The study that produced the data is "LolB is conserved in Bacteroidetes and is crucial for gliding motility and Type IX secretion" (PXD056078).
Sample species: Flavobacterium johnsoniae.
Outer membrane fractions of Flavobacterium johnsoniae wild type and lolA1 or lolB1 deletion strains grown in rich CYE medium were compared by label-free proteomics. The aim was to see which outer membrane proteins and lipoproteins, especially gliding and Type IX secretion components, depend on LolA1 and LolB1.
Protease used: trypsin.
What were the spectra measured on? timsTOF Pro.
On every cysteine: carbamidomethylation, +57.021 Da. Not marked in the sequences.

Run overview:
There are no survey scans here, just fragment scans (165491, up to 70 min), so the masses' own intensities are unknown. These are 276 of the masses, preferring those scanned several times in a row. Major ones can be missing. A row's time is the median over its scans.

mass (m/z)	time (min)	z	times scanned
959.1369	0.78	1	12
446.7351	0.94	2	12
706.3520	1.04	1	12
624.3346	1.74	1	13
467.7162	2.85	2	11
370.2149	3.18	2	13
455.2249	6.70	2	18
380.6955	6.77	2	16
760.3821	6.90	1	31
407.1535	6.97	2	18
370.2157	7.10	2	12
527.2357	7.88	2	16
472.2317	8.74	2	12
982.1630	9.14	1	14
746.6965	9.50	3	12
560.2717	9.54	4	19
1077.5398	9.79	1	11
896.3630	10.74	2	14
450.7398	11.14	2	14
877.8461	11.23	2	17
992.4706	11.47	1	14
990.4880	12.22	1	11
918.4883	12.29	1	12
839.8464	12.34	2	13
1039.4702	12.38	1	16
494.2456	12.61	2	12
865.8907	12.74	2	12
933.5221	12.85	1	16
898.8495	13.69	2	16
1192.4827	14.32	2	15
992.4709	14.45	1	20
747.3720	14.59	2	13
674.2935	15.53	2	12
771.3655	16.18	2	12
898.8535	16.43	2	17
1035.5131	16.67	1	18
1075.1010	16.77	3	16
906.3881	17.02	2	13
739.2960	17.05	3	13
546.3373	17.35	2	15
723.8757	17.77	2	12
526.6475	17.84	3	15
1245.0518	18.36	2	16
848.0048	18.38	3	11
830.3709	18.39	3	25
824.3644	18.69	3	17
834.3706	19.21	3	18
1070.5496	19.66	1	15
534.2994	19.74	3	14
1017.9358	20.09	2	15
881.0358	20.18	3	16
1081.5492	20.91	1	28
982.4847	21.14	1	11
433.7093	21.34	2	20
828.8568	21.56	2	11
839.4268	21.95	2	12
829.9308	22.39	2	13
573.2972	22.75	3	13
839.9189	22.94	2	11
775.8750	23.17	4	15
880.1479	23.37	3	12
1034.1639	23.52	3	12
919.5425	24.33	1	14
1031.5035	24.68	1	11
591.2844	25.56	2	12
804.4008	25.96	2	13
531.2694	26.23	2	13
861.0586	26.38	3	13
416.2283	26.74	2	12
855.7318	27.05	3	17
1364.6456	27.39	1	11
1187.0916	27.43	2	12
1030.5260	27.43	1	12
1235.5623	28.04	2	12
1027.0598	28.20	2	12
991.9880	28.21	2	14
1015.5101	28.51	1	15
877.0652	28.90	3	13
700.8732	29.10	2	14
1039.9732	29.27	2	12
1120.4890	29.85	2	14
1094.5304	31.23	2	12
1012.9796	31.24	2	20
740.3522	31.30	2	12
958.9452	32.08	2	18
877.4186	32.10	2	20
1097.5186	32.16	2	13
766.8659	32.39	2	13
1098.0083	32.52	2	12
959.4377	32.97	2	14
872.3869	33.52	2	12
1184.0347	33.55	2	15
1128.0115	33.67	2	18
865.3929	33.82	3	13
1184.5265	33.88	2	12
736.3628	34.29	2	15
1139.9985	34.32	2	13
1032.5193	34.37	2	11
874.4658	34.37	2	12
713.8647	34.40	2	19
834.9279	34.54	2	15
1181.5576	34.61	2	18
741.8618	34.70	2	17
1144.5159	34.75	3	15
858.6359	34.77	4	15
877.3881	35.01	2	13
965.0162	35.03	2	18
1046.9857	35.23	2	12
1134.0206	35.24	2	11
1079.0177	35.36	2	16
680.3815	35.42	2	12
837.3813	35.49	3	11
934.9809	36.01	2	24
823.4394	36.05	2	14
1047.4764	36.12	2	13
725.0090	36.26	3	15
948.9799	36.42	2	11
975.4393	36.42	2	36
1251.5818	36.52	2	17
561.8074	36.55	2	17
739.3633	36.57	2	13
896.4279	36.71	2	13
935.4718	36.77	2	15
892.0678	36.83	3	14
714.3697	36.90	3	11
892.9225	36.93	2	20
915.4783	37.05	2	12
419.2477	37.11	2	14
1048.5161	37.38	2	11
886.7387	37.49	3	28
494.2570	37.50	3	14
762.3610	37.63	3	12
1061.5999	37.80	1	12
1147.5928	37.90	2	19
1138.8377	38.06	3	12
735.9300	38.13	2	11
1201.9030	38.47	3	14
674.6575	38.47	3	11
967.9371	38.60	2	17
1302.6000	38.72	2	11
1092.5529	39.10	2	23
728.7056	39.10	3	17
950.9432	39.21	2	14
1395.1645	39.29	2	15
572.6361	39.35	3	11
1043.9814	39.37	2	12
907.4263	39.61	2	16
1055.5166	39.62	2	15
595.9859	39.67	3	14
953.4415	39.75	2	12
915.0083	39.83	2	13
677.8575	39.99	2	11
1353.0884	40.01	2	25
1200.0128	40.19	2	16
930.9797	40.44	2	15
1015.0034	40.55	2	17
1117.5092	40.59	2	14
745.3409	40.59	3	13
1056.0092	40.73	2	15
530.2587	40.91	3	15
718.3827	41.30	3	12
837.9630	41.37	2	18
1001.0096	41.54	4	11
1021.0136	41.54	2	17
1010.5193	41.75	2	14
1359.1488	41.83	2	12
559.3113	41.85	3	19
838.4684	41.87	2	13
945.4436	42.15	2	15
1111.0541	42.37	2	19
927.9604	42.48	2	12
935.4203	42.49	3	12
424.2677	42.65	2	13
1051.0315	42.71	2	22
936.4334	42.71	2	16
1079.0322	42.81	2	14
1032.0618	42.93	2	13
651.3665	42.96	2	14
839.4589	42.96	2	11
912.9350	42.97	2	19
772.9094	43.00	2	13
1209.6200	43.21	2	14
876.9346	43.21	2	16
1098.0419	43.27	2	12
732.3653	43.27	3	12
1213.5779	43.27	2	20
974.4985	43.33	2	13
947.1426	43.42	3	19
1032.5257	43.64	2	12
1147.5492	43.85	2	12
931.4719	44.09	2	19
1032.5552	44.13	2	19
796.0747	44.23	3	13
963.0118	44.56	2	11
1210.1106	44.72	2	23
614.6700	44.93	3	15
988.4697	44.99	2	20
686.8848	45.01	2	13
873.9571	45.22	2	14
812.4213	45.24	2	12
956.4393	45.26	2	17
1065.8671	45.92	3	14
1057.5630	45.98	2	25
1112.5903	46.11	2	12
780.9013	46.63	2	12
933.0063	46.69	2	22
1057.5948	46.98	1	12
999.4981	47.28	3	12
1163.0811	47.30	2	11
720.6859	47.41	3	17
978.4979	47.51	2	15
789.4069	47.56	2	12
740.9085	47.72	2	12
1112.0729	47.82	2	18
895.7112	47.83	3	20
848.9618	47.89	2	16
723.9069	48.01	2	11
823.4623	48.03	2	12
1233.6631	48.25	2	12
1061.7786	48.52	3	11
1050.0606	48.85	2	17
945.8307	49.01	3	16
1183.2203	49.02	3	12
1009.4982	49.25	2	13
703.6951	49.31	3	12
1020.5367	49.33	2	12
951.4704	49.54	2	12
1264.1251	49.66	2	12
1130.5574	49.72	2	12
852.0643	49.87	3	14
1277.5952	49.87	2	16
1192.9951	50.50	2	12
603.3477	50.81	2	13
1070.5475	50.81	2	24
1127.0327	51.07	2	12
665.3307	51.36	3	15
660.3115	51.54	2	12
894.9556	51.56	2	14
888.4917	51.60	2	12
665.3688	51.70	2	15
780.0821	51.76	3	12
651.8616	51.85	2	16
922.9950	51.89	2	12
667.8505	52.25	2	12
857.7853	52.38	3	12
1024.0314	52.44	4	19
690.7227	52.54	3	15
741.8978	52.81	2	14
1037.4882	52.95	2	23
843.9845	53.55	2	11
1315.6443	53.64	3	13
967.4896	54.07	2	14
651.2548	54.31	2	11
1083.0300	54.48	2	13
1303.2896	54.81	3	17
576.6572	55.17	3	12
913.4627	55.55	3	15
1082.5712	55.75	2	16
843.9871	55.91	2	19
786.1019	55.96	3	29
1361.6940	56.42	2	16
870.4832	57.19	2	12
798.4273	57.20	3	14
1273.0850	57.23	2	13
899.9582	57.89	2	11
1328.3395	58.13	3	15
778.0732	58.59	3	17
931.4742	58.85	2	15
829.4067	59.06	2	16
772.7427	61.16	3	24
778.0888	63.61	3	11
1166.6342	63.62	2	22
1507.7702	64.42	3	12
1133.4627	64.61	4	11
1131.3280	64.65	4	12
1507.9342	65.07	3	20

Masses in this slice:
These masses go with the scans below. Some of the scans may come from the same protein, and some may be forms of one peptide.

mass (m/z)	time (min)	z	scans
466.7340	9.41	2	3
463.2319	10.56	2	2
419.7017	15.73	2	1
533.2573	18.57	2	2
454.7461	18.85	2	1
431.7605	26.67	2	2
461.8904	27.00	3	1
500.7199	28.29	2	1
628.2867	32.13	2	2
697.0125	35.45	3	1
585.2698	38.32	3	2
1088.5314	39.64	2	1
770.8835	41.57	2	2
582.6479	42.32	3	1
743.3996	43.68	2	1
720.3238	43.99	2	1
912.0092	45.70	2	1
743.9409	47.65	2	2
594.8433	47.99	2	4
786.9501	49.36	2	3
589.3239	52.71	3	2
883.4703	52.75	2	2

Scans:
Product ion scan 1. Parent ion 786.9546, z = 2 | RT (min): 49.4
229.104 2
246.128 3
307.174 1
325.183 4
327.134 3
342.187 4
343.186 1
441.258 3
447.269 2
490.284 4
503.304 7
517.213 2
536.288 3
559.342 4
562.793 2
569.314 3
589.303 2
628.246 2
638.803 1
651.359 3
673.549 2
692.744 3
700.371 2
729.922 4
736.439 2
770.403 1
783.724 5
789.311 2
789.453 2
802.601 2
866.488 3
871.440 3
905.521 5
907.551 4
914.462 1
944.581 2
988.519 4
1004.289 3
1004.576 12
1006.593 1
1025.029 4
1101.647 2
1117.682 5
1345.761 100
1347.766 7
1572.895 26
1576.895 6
Likeliest peptide: NIPMIVFINKLDR (confidence 99%)
Assigned peaks:
229.104 2 ?
246.128 3 ?
307.174 1 b3-H2O
325.183 4 b3
327.134 3 ?
342.187 4 internal-IPM
343.186 1 ?
441.258 3 ?
447.269 2 ?
490.284 4 ?
503.304 7 ?
517.213 2 ?
536.288 3 ?
559.342 4 y9++
562.793 2 ?
569.314 3 b5
589.303 2 ?
628.246 2 ?
638.803 1 ?
651.359 3 b6-NH3
673.549 2 ?
692.744 3 ?
700.371 2 ?
729.922 4 y12++
736.439 2 ?
770.403 1 ?
783.724 5 ?
789.311 2 ?
789.453 2 ?
802.601 2 ?
866.488 3 ?
871.440 3 ?
905.521 5 y7
907.551 4 ?
914.462 1 ?
944.581 2 ?
988.519 4 ?
1004.289 3 ?
1004.576 12 y8
1006.593 1 ?
1025.029 4 ?
1101.647 2 ?
1117.682 5 y9
1345.761 100 y11
1347.766 7 ?
1572.895 26 parent
1576.895 6 ?

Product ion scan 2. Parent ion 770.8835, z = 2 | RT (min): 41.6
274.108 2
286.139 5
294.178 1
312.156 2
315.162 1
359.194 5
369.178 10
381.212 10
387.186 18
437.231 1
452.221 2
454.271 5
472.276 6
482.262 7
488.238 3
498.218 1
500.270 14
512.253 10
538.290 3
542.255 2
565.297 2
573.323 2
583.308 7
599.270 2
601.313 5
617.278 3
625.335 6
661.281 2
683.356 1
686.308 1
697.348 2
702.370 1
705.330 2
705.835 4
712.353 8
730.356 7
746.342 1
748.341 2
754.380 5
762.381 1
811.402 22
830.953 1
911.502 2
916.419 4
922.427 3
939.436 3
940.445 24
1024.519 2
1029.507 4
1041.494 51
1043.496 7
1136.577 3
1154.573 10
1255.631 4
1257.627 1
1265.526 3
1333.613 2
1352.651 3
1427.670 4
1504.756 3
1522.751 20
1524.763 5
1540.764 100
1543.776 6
Likeliest peptide: IGDTLTEGEIMSFK (confidence 99%)
Assigned peaks:
274.108 2 ?
286.139 5 b3
294.178 1 y2
312.156 2 ?
315.162 1 ?
359.194 5 a4
369.178 10 b4-H2O
381.212 10 y3
387.186 18 b4
437.231 1 ?
452.221 2 ?
454.271 5 ?
472.276 6 a5
482.262 7 b5-H2O
488.238 3 ?
498.218 1 ?
500.270 14 b5
512.253 10 y4
538.290 3 ?
542.255 2 ?
565.297 2 ?
573.323 2 a6
583.308 7 b6-H2O
599.270 2 ?
601.313 5 b6
617.278 3 ?
625.335 6 y5
661.281 2 ?
683.356 1 ?
686.308 1 ?
697.348 2 ?
702.370 1 a7
705.330 2 y13-H2O++
705.835 4 ?
712.353 8 b7-H2O
730.356 7 b7
746.342 1 ?
748.341 2 ?
754.380 5 y6
762.381 1 ?
811.402 22 y7
830.953 1 ?
911.502 2 ?
916.419 4 b9
922.427 3 y8-H2O
939.436 3 ?
940.445 24 y8
1024.519 2 ?
1029.507 4 b10
1041.494 51 y9
1043.496 7 ?
1136.577 3 y10-H2O
1154.573 10 y10
1255.631 4 y11
1257.627 1 ?
1265.526 3 ?
1333.613 2 ?
1352.651 3 y12-H2O
1427.670 4 y13
1504.756 3 ?
1522.751 20 ?
1524.763 5 ?
1540.764 100 ?
1543.776 6 ?

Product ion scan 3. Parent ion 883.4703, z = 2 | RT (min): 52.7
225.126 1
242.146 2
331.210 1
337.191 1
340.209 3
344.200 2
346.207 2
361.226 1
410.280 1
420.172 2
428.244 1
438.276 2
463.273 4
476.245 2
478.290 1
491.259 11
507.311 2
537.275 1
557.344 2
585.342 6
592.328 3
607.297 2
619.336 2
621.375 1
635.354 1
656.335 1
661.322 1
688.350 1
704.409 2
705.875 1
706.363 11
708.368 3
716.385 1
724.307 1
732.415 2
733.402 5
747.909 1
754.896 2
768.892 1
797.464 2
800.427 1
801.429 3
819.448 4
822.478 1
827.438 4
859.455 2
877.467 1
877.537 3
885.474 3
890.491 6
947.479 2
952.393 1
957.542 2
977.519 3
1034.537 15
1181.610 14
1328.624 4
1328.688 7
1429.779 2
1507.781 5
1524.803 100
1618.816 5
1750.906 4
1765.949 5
Likeliest peptide: IQPVFFGSALNNFGVR (confidence 99%)
Assigned peaks:
225.126 1 b2-NH3
242.146 2 b2
331.210 1 y3
337.191 1 ?
340.209 3 ?
344.200 2 internal-PVF
346.207 2 ?
361.226 1 ?
410.280 1 a4
420.172 2 ?
428.244 1 ?
438.276 2 b4
463.273 4 ?
476.245 2 ?
478.290 1 ?
491.259 11 ?
507.311 2 ?
537.275 1 ?
557.344 2 a5
585.342 6 b5
592.328 3 y5
607.297 2 ?
619.336 2 ?
621.375 1 ?
635.354 1 ?
656.335 1 y12-NH3++
661.322 1 ?
688.350 1 ?
704.409 2 ?
705.875 1 y13-NH3++
706.363 11 y6
708.368 3 ?
716.385 1 ?
724.307 1 ?
732.415 2 b6
733.402 5 ?
747.909 1 ?
754.896 2 ?
768.892 1 ?
797.464 2 ?
800.427 1 ?
801.429 3 ?
819.448 4 y7
822.478 1 ?
827.438 4 ?
859.455 2 ?
877.467 1 ?
877.537 3 ?
885.474 3 ?
890.491 6 y8
947.479 2 ?
952.393 1 ?
957.542 2 ?
977.519 3 y9
1034.537 15 y10
1181.610 14 y11
1328.624 4 ?
1328.688 7 y12
1429.779 2 ?
1507.781 5 y14-NH3
1524.803 100 y14
1618.816 5 ?
1750.906 4 ?
1765.949 5 parent

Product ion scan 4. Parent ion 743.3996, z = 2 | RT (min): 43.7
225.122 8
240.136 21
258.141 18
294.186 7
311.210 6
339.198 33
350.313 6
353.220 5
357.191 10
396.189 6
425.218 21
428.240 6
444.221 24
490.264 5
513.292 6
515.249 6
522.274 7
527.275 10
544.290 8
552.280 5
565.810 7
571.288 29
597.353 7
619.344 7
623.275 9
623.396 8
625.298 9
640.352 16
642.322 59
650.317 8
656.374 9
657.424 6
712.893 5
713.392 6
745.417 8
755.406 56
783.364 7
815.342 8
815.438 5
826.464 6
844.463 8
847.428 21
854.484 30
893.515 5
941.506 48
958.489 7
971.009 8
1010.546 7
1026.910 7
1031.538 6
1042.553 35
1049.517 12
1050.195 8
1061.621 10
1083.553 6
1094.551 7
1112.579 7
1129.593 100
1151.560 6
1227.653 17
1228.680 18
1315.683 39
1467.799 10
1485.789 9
Likeliest peptide: GISVSTSVLAFNYK (confidence 99%)
Assigned peaks:
225.122 8 ?
240.136 21 b3-H2O
258.141 18 b3
294.186 7 ?
311.210 6 ?
339.198 33 b4-H2O
350.313 6 ?
353.220 5 ?
357.191 10 ?
396.189 6 ?
425.218 21 ?
428.240 6 ?
444.221 24 ?
490.264 5 ?
513.292 6 ?
515.249 6 ?
522.274 7 ?
527.275 10 b6-H2O
544.290 8 ?
552.280 5 ?
565.810 7 ?
571.288 29 y4
597.353 7 ?
619.344 7 ?
623.275 9 ?
623.396 8 ?
625.298 9 y5-NH3
640.352 16 ?
642.322 59 y5
650.317 8 ?
656.374 9 ?
657.424 6 ?
712.893 5 ?
713.392 6 b8-H2O
745.417 8 ?
755.406 56 y6
783.364 7 ?
815.342 8 ?
815.438 5 ?
826.464 6 b9-H2O
844.463 8 b9
847.428 21 ?
854.484 30 y7
893.515 5 ?
941.506 48 y8
958.489 7 ?
971.009 8 ?
1010.546 7 ?
1026.910 7 ?
1031.538 6 ?
1042.553 35 y9
1049.517 12 ?
1050.195 8 ?
1061.621 10 ?
1083.553 6 ?
1094.551 7 ?
1112.579 7 y10-NH3
1129.593 100 y10
1151.560 6 ?
1227.653 17 ?
1228.680 18 y11
1315.683 39 y12
1467.799 10 ?
1485.789 9 parent

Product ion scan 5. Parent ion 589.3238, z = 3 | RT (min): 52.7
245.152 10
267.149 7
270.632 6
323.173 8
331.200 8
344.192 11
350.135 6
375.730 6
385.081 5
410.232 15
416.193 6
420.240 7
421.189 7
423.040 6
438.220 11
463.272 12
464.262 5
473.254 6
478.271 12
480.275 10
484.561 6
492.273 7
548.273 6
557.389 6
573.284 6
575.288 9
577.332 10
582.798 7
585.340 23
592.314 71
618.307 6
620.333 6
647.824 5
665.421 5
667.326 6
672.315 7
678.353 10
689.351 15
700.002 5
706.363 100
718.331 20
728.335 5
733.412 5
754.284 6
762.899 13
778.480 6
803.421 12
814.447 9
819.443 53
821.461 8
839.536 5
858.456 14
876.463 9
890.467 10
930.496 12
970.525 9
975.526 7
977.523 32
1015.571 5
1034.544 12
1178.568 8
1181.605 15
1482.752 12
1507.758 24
The same neutral mass as scan 3, at another charge and at about the same time. Shared peaks include scan 3's b5, y5, y6, y7, y9, y10 and y11.
Likeliest peptide: IQPVFFGSALNNFGVR (confidence 90%)
Assigned peaks:
245.152 10 ?
267.149 7 ?
270.632 6 ?
323.173 8 ?
331.200 8 ?
344.192 11 ?
350.135 6 ?
375.730 6 ?
385.081 5 ?
410.232 15 y7++
416.193 6 ?
420.240 7 ?
421.189 7 ?
423.040 6 ?
438.220 11 ?
463.272 12 ?
464.262 5 ?
473.254 6 ?
478.271 12 y4
480.275 10 ?
484.561 6 ?
492.273 7 ?
548.273 6 ?
557.389 6 ?
573.284 6 ?
575.288 9 y5-NH3
577.332 10 ?
582.798 7 y11-NH3++
585.340 23 b5
592.314 71 y5
618.307 6 ?
620.333 6 ?
647.824 5 ?
665.421 5 ?
667.326 6 ?
672.315 7 ?
678.353 10 ?
689.351 15 ?
700.002 5 ?
706.363 100 y6
718.331 20 ?
728.335 5 ?
733.412 5 ?
754.284 6 ?
762.899 13 y14++
778.480 6 ?
803.421 12 ?
814.447 9 ?
819.443 53 y7
821.461 8 ?
839.536 5 ?
858.456 14 b8-H2O
876.463 9 b8
890.467 10 y8
930.496 12 ?
970.525 9 ?
975.526 7 ?
977.523 32 y9
1015.571 5 ?
1034.544 12 y10
1178.568 8 ?
1181.605 15 y11
1482.752 12 ?
1507.758 24 y14-NH3

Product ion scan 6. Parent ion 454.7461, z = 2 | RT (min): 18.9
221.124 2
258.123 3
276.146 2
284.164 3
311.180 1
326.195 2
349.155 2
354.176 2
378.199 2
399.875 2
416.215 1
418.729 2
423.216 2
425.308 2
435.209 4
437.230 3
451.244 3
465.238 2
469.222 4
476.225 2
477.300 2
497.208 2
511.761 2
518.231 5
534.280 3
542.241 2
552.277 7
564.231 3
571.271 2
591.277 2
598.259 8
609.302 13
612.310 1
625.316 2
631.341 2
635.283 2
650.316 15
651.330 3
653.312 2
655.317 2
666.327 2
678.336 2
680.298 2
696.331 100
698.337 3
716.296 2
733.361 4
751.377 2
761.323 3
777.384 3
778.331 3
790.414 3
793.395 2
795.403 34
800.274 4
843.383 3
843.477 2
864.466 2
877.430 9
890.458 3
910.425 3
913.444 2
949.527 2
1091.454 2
Likeliest peptide: IVSGTFER (confidence 98%)
Assigned peaks:
221.124 2 ?
258.123 3 ?
276.146 2 ?
284.164 3 ?
311.180 1 ?
326.195 2 ?
349.155 2 ?
354.176 2 ?
378.199 2 ?
399.875 2 ?
416.215 1 ?
418.729 2 ?
423.216 2 ?
425.308 2 ?
435.209 4 ?
437.230 3 ?
451.244 3 ?
465.238 2 ?
469.222 4 ?
476.225 2 ?
477.300 2 ?
497.208 2 ?
511.761 2 ?
518.231 5 ?
534.280 3 ?
542.241 2 ?
552.277 7 y4
564.231 3 ?
571.271 2 ?
591.277 2 y5-H2O
598.259 8 ?
609.302 13 y5
612.310 1 ?
625.316 2 ?
631.341 2 ?
635.283 2 ?
650.316 15 ?
651.330 3 ?
653.312 2 ?
655.317 2 ?
666.327 2 ?
678.336 2 ?
680.298 2 ?
696.331 100 y6
698.337 3 ?
716.296 2 ?
733.361 4 ?
751.377 2 ?
761.323 3 ?
777.384 3 y7-H2O
778.331 3 ?
790.414 3 ?
793.395 2 ?
795.403 34 y7
800.274 4 ?
843.383 3 ?
843.477 2 ?
864.466 2 ?
877.430 9 ?
890.458 3 ?
910.425 3 ?
913.444 2 ?
949.527 2 ?
1091.454 2 ?

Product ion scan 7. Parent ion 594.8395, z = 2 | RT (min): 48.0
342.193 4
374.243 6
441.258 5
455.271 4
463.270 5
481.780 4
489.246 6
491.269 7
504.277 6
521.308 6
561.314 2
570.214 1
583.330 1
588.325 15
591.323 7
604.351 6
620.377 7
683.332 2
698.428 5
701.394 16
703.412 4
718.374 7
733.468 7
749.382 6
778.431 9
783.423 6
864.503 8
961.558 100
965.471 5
Likeliest peptide: NIPMIVFINK (confidence 90%)
Assigned peaks:
342.193 4 ?
374.243 6 y3
441.258 5 internal-PMIV
455.271 4 internal-IPMI
463.270 5 ?
481.780 4 ?
489.246 6 ?
491.269 7 internal-MIVF
504.277 6 y4-NH3
521.308 6 y4
561.314 2 ?
570.214 1 ?
583.330 1 ?
588.325 15 internal-PMIVF
591.323 7 ?
604.351 6 ?
620.377 7 y5
683.332 2 ?
698.428 5 ?
701.394 16 ?
703.412 4 ?
718.374 7 ?
733.468 7 y6
749.382 6 ?
778.431 9 ?
783.423 6 ?
864.503 8 y7
961.558 100 y8
965.471 5 ?

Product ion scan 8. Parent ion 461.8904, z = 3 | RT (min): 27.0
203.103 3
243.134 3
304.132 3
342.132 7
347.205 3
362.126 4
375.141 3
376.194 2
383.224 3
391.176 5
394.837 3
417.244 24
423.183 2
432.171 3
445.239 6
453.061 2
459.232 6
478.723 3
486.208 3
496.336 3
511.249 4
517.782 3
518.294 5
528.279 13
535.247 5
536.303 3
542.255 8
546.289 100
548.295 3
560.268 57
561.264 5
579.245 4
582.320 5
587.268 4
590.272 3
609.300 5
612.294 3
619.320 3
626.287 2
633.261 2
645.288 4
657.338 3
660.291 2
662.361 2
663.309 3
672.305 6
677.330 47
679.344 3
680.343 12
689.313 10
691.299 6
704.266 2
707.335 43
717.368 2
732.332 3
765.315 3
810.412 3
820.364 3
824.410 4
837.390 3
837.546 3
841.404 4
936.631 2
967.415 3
Likeliest peptide: KGATSDFMEIER (confidence 90%)
Assigned peaks:
203.103 3 ?
243.134 3 internal-EI
304.132 3 ?
342.132 7 ?
347.205 3 ?
362.126 4 ?
375.141 3 ?
376.194 2 ?
383.224 3 ?
391.176 5 ?
394.837 3 ?
417.244 24 y3
423.183 2 ?
432.171 3 ?
445.239 6 b5
453.061 2 ?
459.232 6 ?
478.723 3 ?
486.208 3 ?
496.336 3 ?
511.249 4 ?
517.782 3 ?
518.294 5 ?
528.279 13 y4-H2O
535.247 5 ?
536.303 3 ?
542.255 8 b6-H2O
546.289 100 y4
548.295 3 ?
560.268 57 b6
561.264 5 ?
579.245 4 ?
582.320 5 ?
587.268 4 ?
590.272 3 ?
609.300 5 ?
612.294 3 ?
619.320 3 ?
626.287 2 ?
633.261 2 ?
645.288 4 ?
657.338 3 ?
660.291 2 y5-NH3
662.361 2 ?
663.309 3 ?
672.305 6 ?
677.330 47 y5
679.344 3 a7
680.343 12 ?
689.313 10 b7-H2O
691.299 6 ?
704.266 2 ?
707.335 43 b7
717.368 2 ?
732.332 3 ?
765.315 3 ?
810.412 3 ?
820.364 3 b8-H2O
824.410 4 y6
837.390 3 ?
837.546 3 ?
841.404 4 ?
936.631 2 ?
967.415 3 b9

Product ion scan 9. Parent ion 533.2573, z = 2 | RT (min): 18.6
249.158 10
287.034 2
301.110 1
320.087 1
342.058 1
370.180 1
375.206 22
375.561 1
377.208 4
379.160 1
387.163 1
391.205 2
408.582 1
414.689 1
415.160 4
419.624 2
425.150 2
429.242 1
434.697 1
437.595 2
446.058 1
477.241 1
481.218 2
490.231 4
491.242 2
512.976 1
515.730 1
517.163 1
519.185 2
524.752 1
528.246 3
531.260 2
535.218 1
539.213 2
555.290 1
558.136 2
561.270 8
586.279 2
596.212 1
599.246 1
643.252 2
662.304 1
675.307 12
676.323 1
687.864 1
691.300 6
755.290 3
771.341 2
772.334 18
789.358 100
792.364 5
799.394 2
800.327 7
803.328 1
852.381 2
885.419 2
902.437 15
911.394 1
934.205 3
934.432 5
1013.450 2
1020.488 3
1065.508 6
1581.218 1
Likeliest peptide: YINNADPMK (confidence 99%)
Assigned peaks:
249.158 10 a2
287.034 2 ?
301.110 1 ?
320.087 1 ?
342.058 1 ?
370.180 1 ?
375.206 22 y3
375.561 1 ?
377.208 4 ?
379.160 1 ?
387.163 1 ?
391.205 2 b3
408.582 1 ?
414.689 1 ?
415.160 4 ?
419.624 2 ?
425.150 2 ?
429.242 1 ?
434.697 1 ?
437.595 2 ?
446.058 1 ?
477.241 1 ?
481.218 2 ?
490.231 4 y4
491.242 2 ?
512.976 1 ?
515.730 1 ?
517.163 1 ?
519.185 2 ?
524.752 1 parent-NH3++
528.246 3 ?
531.260 2 ?
535.218 1 ?
539.213 2 ?
555.290 1 ?
558.136 2 ?
561.270 8 y5
586.279 2 ?
596.212 1 ?
599.246 1 ?
643.252 2 ?
662.304 1 ?
675.307 12 y6
676.323 1 ?
687.864 1 ?
691.300 6 b6
755.290 3 ?
771.341 2 b7-NH3
772.334 18 y7-NH3
789.358 100 y7
792.364 5 ?
799.394 2 ?
800.327 7 ?
803.328 1 ?
852.381 2 ?
885.419 2 y8-NH3
902.437 15 y8
911.394 1 ?
934.205 3 ?
934.432 5 ?
1013.450 2 ?
1020.488 3 ?
1065.508 6 parent
1581.218 1 ?

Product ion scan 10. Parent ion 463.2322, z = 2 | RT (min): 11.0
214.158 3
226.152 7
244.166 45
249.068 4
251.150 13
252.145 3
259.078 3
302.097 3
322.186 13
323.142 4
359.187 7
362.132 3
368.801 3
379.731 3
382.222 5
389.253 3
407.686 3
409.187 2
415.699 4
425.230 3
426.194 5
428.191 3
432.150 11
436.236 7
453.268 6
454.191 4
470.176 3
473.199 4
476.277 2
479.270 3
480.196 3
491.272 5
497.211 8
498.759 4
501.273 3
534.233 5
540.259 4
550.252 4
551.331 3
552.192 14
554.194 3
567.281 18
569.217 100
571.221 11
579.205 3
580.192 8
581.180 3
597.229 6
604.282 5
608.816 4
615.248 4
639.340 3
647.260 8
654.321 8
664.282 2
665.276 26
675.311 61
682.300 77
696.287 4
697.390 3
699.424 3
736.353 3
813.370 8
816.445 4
Likeliest peptide: IHANMDPK (confidence 98%)
Assigned peaks:
214.158 3 ?
226.152 7 ?
244.166 45 y2
249.068 4 ?
251.150 13 b2
252.145 3 ?
259.078 3 ?
302.097 3 ?
322.186 13 b3
323.142 4 ?
359.187 7 y3
362.132 3 ?
368.801 3 ?
379.731 3 ?
382.222 5 ?
389.253 3 ?
407.686 3 ?
409.187 2 ?
415.699 4 ?
425.230 3 ?
426.194 5 ?
428.191 3 ?
432.150 11 ?
436.236 7 b4
453.268 6 ?
454.191 4 internal-HANM
470.176 3 ?
473.199 4 y4-NH3
476.277 2 ?
479.270 3 ?
480.196 3 ?
491.272 5 ?
497.211 8 ?
498.759 4 ?
501.273 3 ?
534.233 5 ?
540.259 4 ?
550.252 4 b5-NH3
551.331 3 ?
552.192 14 ?
554.194 3 ?
567.281 18 b5
569.217 100 ?
571.221 11 ?
579.205 3 ?
580.192 8 ?
581.180 3 ?
597.229 6 ?
604.282 5 y5
608.816 4 ?
615.248 4 ?
639.340 3 ?
647.260 8 ?
654.321 8 ?
664.282 2 b6-H2O
665.276 26 b6-NH3
675.311 61 y6
682.300 77 b6
696.287 4 ?
697.390 3 ?
699.424 3 ?
736.353 3 ?
813.370 8 ?
816.445 4 ?

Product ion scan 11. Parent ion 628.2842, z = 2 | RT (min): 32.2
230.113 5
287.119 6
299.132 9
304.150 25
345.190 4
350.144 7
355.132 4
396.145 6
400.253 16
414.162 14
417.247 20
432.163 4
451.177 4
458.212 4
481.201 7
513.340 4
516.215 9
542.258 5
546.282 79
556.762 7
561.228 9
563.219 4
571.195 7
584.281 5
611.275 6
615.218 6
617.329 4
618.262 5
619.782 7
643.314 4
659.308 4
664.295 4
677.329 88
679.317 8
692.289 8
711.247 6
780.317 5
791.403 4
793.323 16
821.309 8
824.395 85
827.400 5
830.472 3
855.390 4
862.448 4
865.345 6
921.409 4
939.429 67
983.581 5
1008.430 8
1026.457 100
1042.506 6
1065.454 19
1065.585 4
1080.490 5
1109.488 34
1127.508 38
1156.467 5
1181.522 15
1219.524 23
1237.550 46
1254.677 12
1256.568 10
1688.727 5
Relative to scan 8, the neutral mass is about 128.10 Da lighter. The peaks in common include scan 8's y3, y4, y5 and y6.
Likeliest peptide: GATSDFMEIER (confidence 99%)
Assigned peaks:
230.113 5 b3
287.119 6 ?
299.132 9 b4-H2O
304.150 25 ?
345.190 4 ?
350.144 7 ?
355.132 4 ?
396.145 6 ?
400.253 16 ?
414.162 14 b5-H2O
417.247 20 y3
432.163 4 ?
451.177 4 ?
458.212 4 ?
481.201 7 ?
513.340 4 ?
516.215 9 ?
542.258 5 ?
546.282 79 y4
556.762 7 ?
561.228 9 b6-H2O
563.219 4 ?
571.195 7 ?
584.281 5 ?
611.275 6 ?
615.218 6 ?
617.329 4 ?
618.262 5 ?
619.782 7 parent-NH3++
643.314 4 ?
659.308 4 y5-H2O
664.295 4 ?
677.329 88 y5
679.317 8 ?
692.289 8 ?
711.247 6 ?
780.317 5 ?
791.403 4 ?
793.323 16 ?
821.309 8 b8-H2O
824.395 85 y6
827.400 5 ?
830.472 3 ?
855.390 4 ?
862.448 4 ?
865.345 6 ?
921.409 4 y7-H2O
939.429 67 y7
983.581 5 ?
1008.430 8 y8-H2O
1026.457 100 y8
1042.506 6 ?
1065.454 19 ?
1065.585 4 ?
1080.490 5 ?
1109.488 34 y9-H2O
1127.508 38 y9
1156.467 5 ?
1181.522 15 y10-NH3
1219.524 23 ?
1237.550 46 ?
1254.677 12 ?
1256.568 10 ?
1688.727 5 ?

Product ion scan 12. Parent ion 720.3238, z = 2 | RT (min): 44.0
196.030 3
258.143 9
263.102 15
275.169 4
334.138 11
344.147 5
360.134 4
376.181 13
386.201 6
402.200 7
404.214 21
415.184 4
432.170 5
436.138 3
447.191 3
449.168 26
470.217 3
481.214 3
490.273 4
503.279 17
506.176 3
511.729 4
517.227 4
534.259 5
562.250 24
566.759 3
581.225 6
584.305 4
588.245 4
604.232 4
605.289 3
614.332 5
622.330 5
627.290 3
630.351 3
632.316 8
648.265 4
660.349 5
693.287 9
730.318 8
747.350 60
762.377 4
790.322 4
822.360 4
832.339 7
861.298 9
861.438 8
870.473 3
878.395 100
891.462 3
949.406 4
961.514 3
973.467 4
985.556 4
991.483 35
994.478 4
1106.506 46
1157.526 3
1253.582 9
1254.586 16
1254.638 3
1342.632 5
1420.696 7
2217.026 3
Likeliest peptide: DAFDLMDEVEQK (confidence 99%)
Assigned peaks:
196.030 3 ?
258.143 9 y2-NH3
263.102 15 internal-FD
275.169 4 y2
334.138 11 b3
344.147 5 internal-DEV
360.134 4 ?
376.181 13 ?
386.201 6 y3-H2O
402.200 7 ?
404.214 21 y3
415.184 4 ?
432.170 5 ?
436.138 3 ?
447.191 3 ?
449.168 26 b4
470.217 3 ?
481.214 3 ?
490.273 4 ?
503.279 17 y4
506.176 3 ?
511.729 4 ?
517.227 4 ?
534.259 5 a5
562.250 24 b5
566.759 3 ?
581.225 6 ?
584.305 4 ?
588.245 4 ?
604.232 4 ?
605.289 3 ?
614.332 5 ?
622.330 5 ?
627.290 3 y10++
630.351 3 ?
632.316 8 y5
648.265 4 ?
660.349 5 ?
693.287 9 b6
730.318 8 y6-NH3
747.350 60 y6
762.377 4 ?
790.322 4 b7-H2O
822.360 4 ?
832.339 7 ?
861.298 9 ?
861.438 8 ?
870.473 3 ?
878.395 100 y7
891.462 3 ?
949.406 4 ?
961.514 3 ?
973.467 4 y8-H2O
985.556 4 ?
991.483 35 y8
994.478 4 ?
1106.506 46 y9
1157.526 3 ?
1253.582 9 y10
1254.586 16 ?
1254.638 3 ?
1342.632 5 ?
1420.696 7 ?
2217.026 3 ?

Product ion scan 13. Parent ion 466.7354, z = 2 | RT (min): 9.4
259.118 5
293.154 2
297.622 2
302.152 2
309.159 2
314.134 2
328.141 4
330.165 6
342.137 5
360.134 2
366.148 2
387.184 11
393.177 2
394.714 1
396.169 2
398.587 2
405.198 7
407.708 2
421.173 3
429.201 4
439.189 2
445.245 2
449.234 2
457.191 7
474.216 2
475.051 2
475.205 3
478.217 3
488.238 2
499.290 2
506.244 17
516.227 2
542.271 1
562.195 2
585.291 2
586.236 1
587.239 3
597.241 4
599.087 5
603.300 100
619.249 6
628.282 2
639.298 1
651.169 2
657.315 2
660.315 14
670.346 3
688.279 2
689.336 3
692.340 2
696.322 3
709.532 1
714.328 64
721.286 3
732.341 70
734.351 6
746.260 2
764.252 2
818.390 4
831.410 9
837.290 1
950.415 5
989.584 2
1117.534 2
Likeliest peptide: TVEPTEEK (confidence 99%)
Assigned peaks:
259.118 5 ?
293.154 2 ?
297.622 2 ?
302.152 2 y5++
309.159 2 ?
314.134 2 ?
328.141 4 ?
330.165 6 b3
342.137 5 ?
360.134 2 ?
366.148 2 ?
387.184 11 y3-H2O
393.177 2 ?
394.714 1 ?
396.169 2 ?
398.587 2 ?
405.198 7 y3
407.708 2 ?
421.173 3 ?
429.201 4 ?
439.189 2 ?
445.245 2 ?
449.234 2 ?
457.191 7 internal-EPTE
474.216 2 ?
475.051 2 ?
475.205 3 ?
478.217 3 ?
488.238 2 y4-H2O
499.290 2 ?
506.244 17 y4
516.227 2 ?
542.271 1 ?
562.195 2 ?
585.291 2 y5-H2O
586.236 1 ?
587.239 3 ?
597.241 4 ?
599.087 5 ?
603.300 100 y5
619.249 6 ?
628.282 2 ?
639.298 1 b6-H2O
651.169 2 ?
657.315 2 b6
660.315 14 ?
670.346 3 ?
688.279 2 ?
689.336 3 ?
692.340 2 ?
696.322 3 ?
709.532 1 ?
714.328 64 y6-H2O
721.286 3 ?
732.341 70 y6
734.351 6 ?
746.260 2 ?
764.252 2 ?
818.390 4 ?
831.410 9 y7
837.290 1 ?
950.415 5 ?
989.584 2 ?
1117.534 2 ?

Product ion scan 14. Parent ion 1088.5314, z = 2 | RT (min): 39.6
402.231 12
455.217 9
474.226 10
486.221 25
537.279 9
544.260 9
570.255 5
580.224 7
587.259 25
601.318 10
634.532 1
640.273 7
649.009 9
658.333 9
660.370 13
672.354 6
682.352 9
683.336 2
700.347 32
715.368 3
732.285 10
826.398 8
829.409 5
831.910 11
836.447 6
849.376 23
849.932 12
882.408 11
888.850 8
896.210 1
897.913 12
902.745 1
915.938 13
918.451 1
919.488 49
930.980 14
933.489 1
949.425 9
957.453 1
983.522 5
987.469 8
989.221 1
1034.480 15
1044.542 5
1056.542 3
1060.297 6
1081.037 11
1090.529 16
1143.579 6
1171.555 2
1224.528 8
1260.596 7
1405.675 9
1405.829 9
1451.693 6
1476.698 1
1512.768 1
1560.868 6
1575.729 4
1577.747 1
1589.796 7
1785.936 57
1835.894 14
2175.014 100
Likeliest peptide: NIEETIAFSDVQNNPELDK (confidence 99%)
Assigned peaks:
402.231 12 ?
455.217 9 internal-PELD
474.226 10 ?
486.221 25 b4
537.279 9 ?
544.260 9 ?
570.255 5 ?
580.224 7 ?
587.259 25 b5
601.318 10 y5
634.532 1 ?
640.273 7 ?
649.009 9 ?
658.333 9 ?
660.370 13 ?
672.354 6 a6
682.352 9 b6-H2O
683.336 2 b6-NH3
700.347 32 b6
715.368 3 y6
732.285 10 ?
826.398 8 ?
829.409 5 y7
831.910 11 ?
836.447 6 ?
849.376 23 ?
849.932 12 ?
882.408 11 ?
888.850 8 ?
896.210 1 ?
897.913 12 ?
902.745 1 ?
915.938 13 ?
918.451 1 b8
919.488 49 ?
930.980 14 ?
933.489 1 ?
949.425 9 ?
957.453 1 y8
983.522 5 ?
987.469 8 b9-H2O
989.221 1 ?
1034.480 15 ?
1044.542 5 ?
1056.542 3 y9
1060.297 6 ?
1081.037 11 ?
1090.529 16 ?
1143.579 6 ?
1171.555 2 y10
1224.528 8 ?
1260.596 7 ?
1405.675 9 y12
1405.829 9 ?
1451.693 6 ?
1476.698 1 y13
1512.768 1 ?
1560.868 6 ?
1575.729 4 b14
1577.747 1 ?
1589.796 7 y14
1785.936 57 ?
1835.894 14 ?
2175.014 100 ?

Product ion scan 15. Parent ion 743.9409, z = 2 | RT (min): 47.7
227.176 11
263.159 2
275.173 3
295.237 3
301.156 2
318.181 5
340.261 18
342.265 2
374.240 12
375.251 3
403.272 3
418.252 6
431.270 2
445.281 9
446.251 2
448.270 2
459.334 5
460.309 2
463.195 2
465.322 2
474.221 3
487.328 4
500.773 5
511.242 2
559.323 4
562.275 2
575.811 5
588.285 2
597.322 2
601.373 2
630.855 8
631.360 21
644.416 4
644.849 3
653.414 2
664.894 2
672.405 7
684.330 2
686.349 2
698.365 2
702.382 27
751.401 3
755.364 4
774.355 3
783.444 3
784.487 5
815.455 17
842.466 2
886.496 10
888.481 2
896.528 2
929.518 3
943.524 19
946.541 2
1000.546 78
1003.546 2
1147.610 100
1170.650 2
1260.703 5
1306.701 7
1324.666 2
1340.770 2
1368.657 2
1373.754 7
Likeliest peptide: LLLFGGAIQEAGAVK (confidence 99%)
Assigned peaks:
227.176 11 b2
263.159 2 ?
275.173 3 ?
295.237 3 ?
301.156 2 ?
318.181 5 internal-LFG
340.261 18 b3
342.265 2 ?
374.240 12 y4
375.251 3 ?
403.272 3 ?
418.252 6 ?
431.270 2 internal-LLFG
445.281 9 y5
446.251 2 ?
448.270 2 ?
459.334 5 a4
460.309 2 ?
463.195 2 ?
465.322 2 ?
474.221 3 ?
487.328 4 b4
500.773 5 y11++
511.242 2 ?
559.323 4 ?
562.275 2 ?
575.811 5 ?
588.285 2 ?
597.322 2 ?
601.373 2 b6
630.855 8 y13++
631.360 21 ?
644.416 4 a7
644.849 3 ?
653.414 2 ?
664.894 2 ?
672.405 7 b7
684.330 2 ?
686.349 2 ?
698.365 2 ?
702.382 27 y7
751.401 3 ?
755.364 4 ?
774.355 3 ?
783.444 3 ?
784.487 5 ?
815.455 17 y8
842.466 2 ?
886.496 10 y9
888.481 2 ?
896.528 2 b9-NH3
929.518 3 ?
943.524 19 y10
946.541 2 ?
1000.546 78 y11
1003.546 2 ?
1147.610 100 y12
1170.650 2 b12
1260.703 5 y13
1306.701 7 ?
1324.666 2 ?
1340.770 2 b14
1368.657 2 ?
1373.754 7 y14

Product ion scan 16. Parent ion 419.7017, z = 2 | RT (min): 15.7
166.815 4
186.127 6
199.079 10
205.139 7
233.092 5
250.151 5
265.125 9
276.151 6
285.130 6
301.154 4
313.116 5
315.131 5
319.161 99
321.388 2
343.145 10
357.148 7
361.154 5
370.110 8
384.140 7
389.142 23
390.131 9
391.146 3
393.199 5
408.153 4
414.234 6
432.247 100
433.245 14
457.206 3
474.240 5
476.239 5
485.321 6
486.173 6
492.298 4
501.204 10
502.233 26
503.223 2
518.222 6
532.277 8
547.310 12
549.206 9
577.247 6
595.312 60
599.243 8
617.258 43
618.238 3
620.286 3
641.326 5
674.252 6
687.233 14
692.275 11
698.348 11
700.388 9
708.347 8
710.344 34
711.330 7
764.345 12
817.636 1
Likeliest peptide: QDYLDGK (confidence 99%)
Assigned peaks:
166.815 4 ?
186.127 6 ?
199.079 10 ?
205.139 7 ?
233.092 5 ?
250.151 5 ?
265.125 9 ?
276.151 6 ?
285.130 6 ?
301.154 4 y3-H2O
313.116 5 ?
315.131 5 ?
319.161 99 y3
321.388 2 ?
343.145 10 ?
357.148 7 ?
361.154 5 ?
370.110 8 ?
384.140 7 ?
389.142 23 b3-H2O
390.131 9 b3-NH3
391.146 3 ?
393.199 5 ?
408.153 4 ?
414.234 6 y4-H2O
432.247 100 y4
433.245 14 ?
457.206 3 ?
474.240 5 ?
476.239 5 ?
485.321 6 ?
486.173 6 ?
492.298 4 ?
501.204 10 ?
502.233 26 b4-H2O
503.223 2 b4-NH3
518.222 6 ?
532.277 8 ?
547.310 12 ?
549.206 9 ?
577.247 6 ?
595.312 60 y5
599.243 8 ?
617.258 43 b5-H2O
618.238 3 b5-NH3
620.286 3 ?
641.326 5 ?
674.252 6 ?
687.233 14 ?
692.275 11 b6
698.348 11 ?
700.388 9 ?
708.347 8 ?
710.344 34 y6
711.330 7 ?
764.345 12 ?
817.636 1 ?

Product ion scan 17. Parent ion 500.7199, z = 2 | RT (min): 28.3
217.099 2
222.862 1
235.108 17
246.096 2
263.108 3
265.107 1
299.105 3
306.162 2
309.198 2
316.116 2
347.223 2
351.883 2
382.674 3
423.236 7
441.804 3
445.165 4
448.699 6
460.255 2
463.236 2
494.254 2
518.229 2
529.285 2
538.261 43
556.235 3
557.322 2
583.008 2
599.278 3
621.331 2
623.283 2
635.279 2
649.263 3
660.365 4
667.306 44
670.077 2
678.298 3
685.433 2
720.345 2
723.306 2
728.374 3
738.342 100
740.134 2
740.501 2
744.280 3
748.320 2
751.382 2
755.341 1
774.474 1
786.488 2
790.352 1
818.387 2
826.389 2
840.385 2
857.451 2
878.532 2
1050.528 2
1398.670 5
Likeliest peptide: DFAEDTFR (confidence 75%)
Assigned peaks:
217.099 2 ?
222.862 1 ?
235.108 17 a2
246.096 2 ?
263.108 3 ?
265.107 1 ?
299.105 3 ?
306.162 2 ?
309.198 2 ?
316.116 2 internal-AED
347.223 2 ?
351.883 2 ?
382.674 3 ?
423.236 7 y3
441.804 3 ?
445.165 4 b4-H2O
448.699 6 ?
460.255 2 ?
463.236 2 ?
494.254 2 ?
518.229 2 ?
529.285 2 ?
538.261 43 y4
556.235 3 ?
557.322 2 ?
583.008 2 ?
599.278 3 ?
621.331 2 ?
623.283 2 ?
635.279 2 ?
649.263 3 ?
660.365 4 ?
667.306 44 y5
670.077 2 ?
678.298 3 ?
685.433 2 ?
720.345 2 y6-H2O
723.306 2 ?
728.374 3 ?
738.342 100 y6
740.134 2 ?
740.501 2 ?
744.280 3 ?
748.320 2 ?
751.382 2 ?
755.341 1 ?
774.474 1 ?
786.488 2 ?
790.352 1 ?
818.387 2 ?
826.389 2 ?
840.385 2 ?
857.451 2 ?
878.532 2 ?
1050.528 2 ?
1398.670 5 ?

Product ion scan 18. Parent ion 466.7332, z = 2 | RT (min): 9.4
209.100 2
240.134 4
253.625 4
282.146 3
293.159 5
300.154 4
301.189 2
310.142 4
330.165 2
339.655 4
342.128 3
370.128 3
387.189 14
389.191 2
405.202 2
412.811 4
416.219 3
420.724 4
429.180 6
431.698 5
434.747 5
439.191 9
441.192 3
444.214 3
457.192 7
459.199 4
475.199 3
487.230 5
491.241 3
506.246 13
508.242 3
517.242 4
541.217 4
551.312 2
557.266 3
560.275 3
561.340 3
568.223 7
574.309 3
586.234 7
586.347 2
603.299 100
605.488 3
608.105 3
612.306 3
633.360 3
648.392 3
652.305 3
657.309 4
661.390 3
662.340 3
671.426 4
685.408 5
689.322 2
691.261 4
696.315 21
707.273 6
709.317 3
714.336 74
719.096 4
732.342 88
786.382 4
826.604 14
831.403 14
Same precursor as scan 13 and at about the same time. The peaks in common include that scan's b3, b6, y3, y4, y5, y6 and y7.
Likeliest peptide: TVEPTEEK (confidence 99%)
Assigned peaks:
209.100 2 ?
240.134 4 ?
253.625 4 y4++
282.146 3 ?
293.159 5 ?
300.154 4 ?
301.189 2 ?
310.142 4 ?
330.165 2 b3
339.655 4 ?
342.128 3 ?
370.128 3 ?
387.189 14 y3-H2O
389.191 2 ?
405.202 2 y3
412.811 4 ?
416.219 3 ?
420.724 4 ?
429.180 6 ?
431.698 5 ?
434.747 5 ?
439.191 9 ?
441.192 3 ?
444.214 3 ?
457.192 7 internal-EPTE
459.199 4 ?
475.199 3 ?
487.230 5 ?
491.241 3 ?
506.246 13 y4
508.242 3 ?
517.242 4 ?
541.217 4 ?
551.312 2 ?
557.266 3 ?
560.275 3 ?
561.340 3 ?
568.223 7 ?
574.309 3 ?
586.234 7 ?
586.347 2 ?
603.299 100 y5
605.488 3 ?
608.105 3 ?
612.306 3 ?
633.360 3 ?
648.392 3 ?
652.305 3 ?
657.309 4 b6
661.390 3 ?
662.340 3 ?
671.426 4 ?
685.408 5 ?
689.322 2 ?
691.261 4 ?
696.315 21 ?
707.273 6 ?
709.317 3 ?
714.336 74 y6-H2O
719.096 4 ?
732.342 88 y6
786.382 4 ?
826.604 14 ?
831.403 14 y7

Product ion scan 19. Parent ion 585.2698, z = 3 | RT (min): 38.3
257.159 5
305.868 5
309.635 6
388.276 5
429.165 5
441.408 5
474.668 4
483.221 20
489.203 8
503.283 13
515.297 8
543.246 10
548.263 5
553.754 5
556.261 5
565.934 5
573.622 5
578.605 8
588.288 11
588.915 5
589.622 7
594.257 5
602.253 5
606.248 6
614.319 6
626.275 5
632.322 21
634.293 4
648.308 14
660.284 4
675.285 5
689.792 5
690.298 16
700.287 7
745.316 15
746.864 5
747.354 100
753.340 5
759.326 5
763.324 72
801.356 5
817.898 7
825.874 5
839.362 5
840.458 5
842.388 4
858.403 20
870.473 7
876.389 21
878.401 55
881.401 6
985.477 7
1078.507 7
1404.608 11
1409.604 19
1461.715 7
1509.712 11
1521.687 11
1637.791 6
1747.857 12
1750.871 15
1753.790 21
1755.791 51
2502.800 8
Compared with scan 12, the neutral mass is about 314.15 Da heavier. Recurring here: that scan's y4, y5, y6 and y7. Shifted by that mass: scan 12's b3 to 648.308 (b6 here), b4 to 763.324 (b7 here).
Likeliest peptide: EGKDAFDLMDEVEQK (confidence 90%)
Assigned peaks:
257.159 5 y2-H2O
305.868 5 ?
309.635 6 ?
388.276 5 ?
429.165 5 ?
441.408 5 ?
474.668 4 ?
483.221 20 b5-H2O
489.203 8 internal-LMDE
503.283 13 y4
515.297 8 ?
543.246 10 ?
548.263 5 ?
553.754 5 y9++
556.261 5 ?
565.934 5 ?
573.622 5 ?
578.605 8 ?
588.288 11 ?
588.915 5 ?
589.622 7 ?
594.257 5 ?
602.253 5 ?
606.248 6 ?
614.319 6 y5-H2O
626.275 5 b11++
632.322 21 y5
634.293 4 ?
648.308 14 b6
660.284 4 ?
675.285 5 ?
689.792 5 ?
690.298 16 ?
700.287 7 ?
745.316 15 b7-H2O
746.864 5 ?
747.354 100 y6
753.340 5 ?
759.326 5 ?
763.324 72 b7
801.356 5 ?
817.898 7 ?
825.874 5 ?
839.362 5 ?
840.458 5 ?
842.388 4 ?
858.403 20 b8-H2O
870.473 7 ?
876.389 21 ?
878.401 55 y7
881.401 6 ?
985.477 7 ?
1078.507 7 ?
1404.608 11 ?
1409.604 19 ?
1461.715 7 ?
1509.712 11 ?
1521.687 11 ?
1637.791 6 ?
1747.857 12 ?
1750.871 15 ?
1753.790 21 parent
1755.791 51 ?
2502.800 8 ?

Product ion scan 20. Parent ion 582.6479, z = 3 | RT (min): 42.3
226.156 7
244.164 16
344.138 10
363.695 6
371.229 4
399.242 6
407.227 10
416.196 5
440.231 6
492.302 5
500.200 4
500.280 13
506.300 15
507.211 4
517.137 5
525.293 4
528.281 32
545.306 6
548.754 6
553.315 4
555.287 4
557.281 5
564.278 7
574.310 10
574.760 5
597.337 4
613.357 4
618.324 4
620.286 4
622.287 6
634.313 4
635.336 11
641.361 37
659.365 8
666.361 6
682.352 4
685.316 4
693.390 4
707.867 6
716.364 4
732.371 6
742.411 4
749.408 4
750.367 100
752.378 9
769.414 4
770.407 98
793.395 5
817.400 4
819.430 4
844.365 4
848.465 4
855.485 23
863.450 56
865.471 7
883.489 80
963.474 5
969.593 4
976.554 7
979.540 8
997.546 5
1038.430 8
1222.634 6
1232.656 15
Likeliest peptide: LREELELIDEVYPK (confidence 99%)
Assigned peaks:
226.156 7 y2-H2O
244.164 16 y2
344.138 10 ?
363.695 6 ?
371.229 4 ?
399.242 6 b3
407.227 10 y3
416.196 5 ?
440.231 6 ?
492.302 5 ?
500.200 4 ?
500.280 13 a4
506.300 15 y4
507.211 4 internal-DEVY
517.137 5 ?
525.293 4 ?
528.281 32 b4
545.306 6 ?
548.754 6 ?
553.315 4 ?
555.287 4 ?
557.281 5 ?
564.278 7 ?
574.310 10 ?
574.760 5 ?
597.337 4 ?
613.357 4 ?
618.324 4 y5-NH3
620.286 4 ?
622.287 6 ?
634.313 4 ?
635.336 11 y5
641.361 37 b5
659.365 8 ?
666.361 6 ?
682.352 4 ?
685.316 4 ?
693.390 4 ?
707.867 6 ?
716.364 4 ?
732.371 6 ?
742.411 4 a6
749.408 4 ?
750.367 100 y6
752.378 9 ?
769.414 4 ?
770.407 98 b6
793.395 5 ?
817.400 4 ?
819.430 4 ?
844.365 4 ?
848.465 4 ?
855.485 23 ?
863.450 56 y7
865.471 7 b7-H2O
883.489 80 b7
963.474 5 ?
969.593 4 ?
976.554 7 y8
979.540 8 b8-NH3
997.546 5 ?
1038.430 8 ?
1222.634 6 b10-H2O
1232.656 15 ?

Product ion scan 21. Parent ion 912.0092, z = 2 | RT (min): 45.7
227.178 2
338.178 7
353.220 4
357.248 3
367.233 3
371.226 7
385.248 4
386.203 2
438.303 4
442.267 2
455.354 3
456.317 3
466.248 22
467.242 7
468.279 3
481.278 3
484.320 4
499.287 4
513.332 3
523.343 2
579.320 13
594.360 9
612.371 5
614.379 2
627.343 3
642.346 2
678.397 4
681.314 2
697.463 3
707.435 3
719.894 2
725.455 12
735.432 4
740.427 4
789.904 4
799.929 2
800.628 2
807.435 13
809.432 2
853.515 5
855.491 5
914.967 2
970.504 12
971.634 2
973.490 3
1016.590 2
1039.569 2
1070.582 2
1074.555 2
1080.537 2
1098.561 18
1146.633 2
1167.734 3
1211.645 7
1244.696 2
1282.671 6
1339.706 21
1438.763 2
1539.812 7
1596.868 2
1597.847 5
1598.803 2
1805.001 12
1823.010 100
Likeliest peptide: IIGTVGALQYEVIQYR (confidence 99%)
Assigned peaks:
227.178 2 b2
338.178 7 y2
353.220 4 ?
357.248 3 a4
367.233 3 b4-H2O
371.226 7 ?
385.248 4 b4
386.203 2 ?
438.303 4 ?
442.267 2 ?
455.354 3 ?
456.317 3 a5
466.248 22 y3
467.242 7 ?
468.279 3 ?
481.278 3 ?
484.320 4 b5
499.287 4 ?
513.332 3 ?
523.343 2 ?
579.320 13 y4
594.360 9 b7-H2O
612.371 5 b7
614.379 2 ?
627.343 3 ?
642.346 2 ?
678.397 4 y5
681.314 2 ?
697.463 3 a8
707.435 3 b8-H2O
719.894 2 y12++
725.455 12 b8
735.432 4 ?
740.427 4 ?
789.904 4 y14-H2O++
799.929 2 ?
800.628 2 ?
807.435 13 y6
809.432 2 ?
853.515 5 b9
855.491 5 ?
914.967 2 ?
970.504 12 y7
971.634 2 ?
973.490 3 ?
1016.590 2 b10
1039.569 2 ?
1070.582 2 ?
1074.555 2 ?
1080.537 2 y8-H2O
1098.561 18 y8
1146.633 2 ?
1167.734 3 ?
1211.645 7 y9
1244.696 2 b12
1282.671 6 y10
1339.706 21 y11
1438.763 2 y12
1539.812 7 y13
1596.868 2 y14
1597.847 5 ?
1598.803 2 ?
1805.001 12 ?
1823.010 100 parent

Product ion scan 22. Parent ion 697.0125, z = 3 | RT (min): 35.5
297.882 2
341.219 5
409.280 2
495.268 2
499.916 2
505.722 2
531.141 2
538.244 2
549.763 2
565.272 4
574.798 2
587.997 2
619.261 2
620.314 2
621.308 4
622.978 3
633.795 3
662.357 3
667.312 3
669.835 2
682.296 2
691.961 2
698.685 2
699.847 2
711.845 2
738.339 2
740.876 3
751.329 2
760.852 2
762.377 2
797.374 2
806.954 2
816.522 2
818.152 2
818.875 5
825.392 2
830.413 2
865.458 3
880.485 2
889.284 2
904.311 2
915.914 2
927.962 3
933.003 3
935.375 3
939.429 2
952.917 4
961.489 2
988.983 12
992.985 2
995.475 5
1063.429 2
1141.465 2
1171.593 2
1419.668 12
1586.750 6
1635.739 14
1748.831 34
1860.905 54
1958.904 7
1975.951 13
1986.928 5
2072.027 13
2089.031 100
Likeliest peptide: INILDTPGHKDFAEDTFR (confidence 90%)
Assigned peaks:
297.882 2 ?
341.219 5 b3
409.280 2 ?
495.268 2 ?
499.916 2 ?
505.722 2 ?
531.141 2 ?
538.244 2 ?
549.763 2 ?
565.272 4 ?
574.798 2 ?
587.997 2 ?
619.261 2 ?
620.314 2 ?
621.308 4 y16+++
622.978 3 ?
633.795 3 ?
662.357 3 ?
667.312 3 y5
669.835 2 ?
682.296 2 ?
691.961 2 ?
698.685 2 ?
699.847 2 ?
711.845 2 ?
738.339 2 y6
740.876 3 ?
751.329 2 ?
760.852 2 y13++
762.377 2 ?
797.374 2 ?
806.954 2 ?
816.522 2 ?
818.152 2 ?
818.875 5 ?
825.392 2 b15-NH3++
830.413 2 ?
865.458 3 ?
880.485 2 ?
889.284 2 ?
904.311 2 ?
915.914 2 ?
927.962 3 ?
933.003 3 ?
935.375 3 ?
939.429 2 ?
952.917 4 ?
961.489 2 ?
988.983 12 ?
992.985 2 ?
995.475 5 ?
1063.429 2 ?
1141.465 2 ?
1171.593 2 ?
1419.668 12 y12
1586.750 6 ?
1635.739 14 y14
1748.831 34 y15
1860.905 54 ?
1958.904 7 y17-NH3
1975.951 13 y17
1986.928 5 ?
2072.027 13 ?
2089.031 100 parent

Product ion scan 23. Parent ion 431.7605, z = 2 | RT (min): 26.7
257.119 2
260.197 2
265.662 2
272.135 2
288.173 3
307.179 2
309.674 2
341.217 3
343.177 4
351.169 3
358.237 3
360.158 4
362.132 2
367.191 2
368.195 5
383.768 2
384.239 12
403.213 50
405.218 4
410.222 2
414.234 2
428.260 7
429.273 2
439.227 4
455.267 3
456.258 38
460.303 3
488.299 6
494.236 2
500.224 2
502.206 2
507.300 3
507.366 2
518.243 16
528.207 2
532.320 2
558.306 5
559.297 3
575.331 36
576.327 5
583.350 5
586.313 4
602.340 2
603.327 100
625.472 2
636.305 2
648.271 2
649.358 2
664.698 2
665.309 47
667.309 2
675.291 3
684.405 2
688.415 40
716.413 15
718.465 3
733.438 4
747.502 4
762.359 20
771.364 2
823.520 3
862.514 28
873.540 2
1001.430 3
Likeliest peptide: DRLAFIK (confidence 80%)
Assigned peaks:
257.119 2 ?
260.197 2 y2
265.662 2 ?
272.135 2 b2
288.173 3 ?
307.179 2 ?
309.674 2 ?
341.217 3 ?
343.177 4 ?
351.169 3 ?
358.237 3 ?
360.158 4 ?
362.132 2 ?
367.191 2 ?
368.195 5 b3-NH3
383.768 2 ?
384.239 12 ?
403.213 50 ?
405.218 4 ?
410.222 2 ?
414.234 2 ?
428.260 7 a4
429.273 2 ?
439.227 4 b4-NH3
455.267 3 ?
456.258 38 b4
460.303 3 ?
488.299 6 internal-RLAF
494.236 2 ?
500.224 2 ?
502.206 2 ?
507.300 3 ?
507.366 2 ?
518.243 16 ?
528.207 2 ?
532.320 2 ?
558.306 5 ?
559.297 3 ?
575.331 36 a5
576.327 5 ?
583.350 5 ?
586.313 4 ?
602.340 2 ?
603.327 100 b5
625.472 2 ?
636.305 2 ?
648.271 2 ?
649.358 2 ?
664.698 2 ?
665.309 47 ?
667.309 2 ?
675.291 3 ?
684.405 2 ?
688.415 40 a6
716.413 15 b6
718.465 3 ?
733.438 4 ?
747.502 4 y6
762.359 20 ?
771.364 2 ?
823.520 3 ?
862.514 28 parent
873.540 2 ?
1001.430 3 ?

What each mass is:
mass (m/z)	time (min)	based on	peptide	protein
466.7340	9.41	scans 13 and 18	TVEPTEEK	prfC
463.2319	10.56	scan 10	IHANMDPK	prfC
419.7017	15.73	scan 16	QDYLDGK	prfC
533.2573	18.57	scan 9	YINNADPMK	prfC
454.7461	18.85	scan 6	IVSGTFER	prfC
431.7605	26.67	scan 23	DRLAFIK (uncertain)	prfC, if the peptide is right
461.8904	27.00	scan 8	KGATSDFMEIER	prfC
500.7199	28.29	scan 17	DFAEDTFR (uncertain)	prfC, if the peptide is right
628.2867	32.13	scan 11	GATSDFMEIER	prfC
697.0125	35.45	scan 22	INILDTPGHKDFAEDTFR	prfC
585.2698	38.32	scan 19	EGKDAFDLMDEVEQK	prfC
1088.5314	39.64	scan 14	NIEETIAFSDVQNNPELDK	prfC
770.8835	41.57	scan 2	IGDTLTEGEIMSFK	prfC
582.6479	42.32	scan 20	LREELELIDEVYPK	prfC
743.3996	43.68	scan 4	GISVSTSVLAFNYK	prfC
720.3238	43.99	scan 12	DAFDLMDEVEQK	prfC
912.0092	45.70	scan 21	IIGTVGALQYEVIQYR	prfC
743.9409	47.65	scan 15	LLLFGGAIQEAGAVK	prfC
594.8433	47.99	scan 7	NIPMIVFINK	prfC
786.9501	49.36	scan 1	NIPMIVFINKLDR	prfC
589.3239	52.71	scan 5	IQPVFFGSALNNFGVR	prfC
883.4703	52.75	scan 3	IQPVFFGSALNNFGVR	prfC

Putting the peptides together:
- Scans 1, 2, 3, 4, 5, 6, 7, 8, 9, 10, 11, 12, 13, 14, 15, 16, 18, 19, 20, 21 and 22: 19 peptides of Peptide chain release factor 3 (prfC, A0A1M6S857). These scans cover residues 30-44, 50-61, 64-77, 81-98, 131-158, 197-215, 225-238, 242-264, 286-293, 301-308, 318-325, 373-386, 398-406 and 435-450 of its 530 residues. Scans 17 and 23 may belong here too.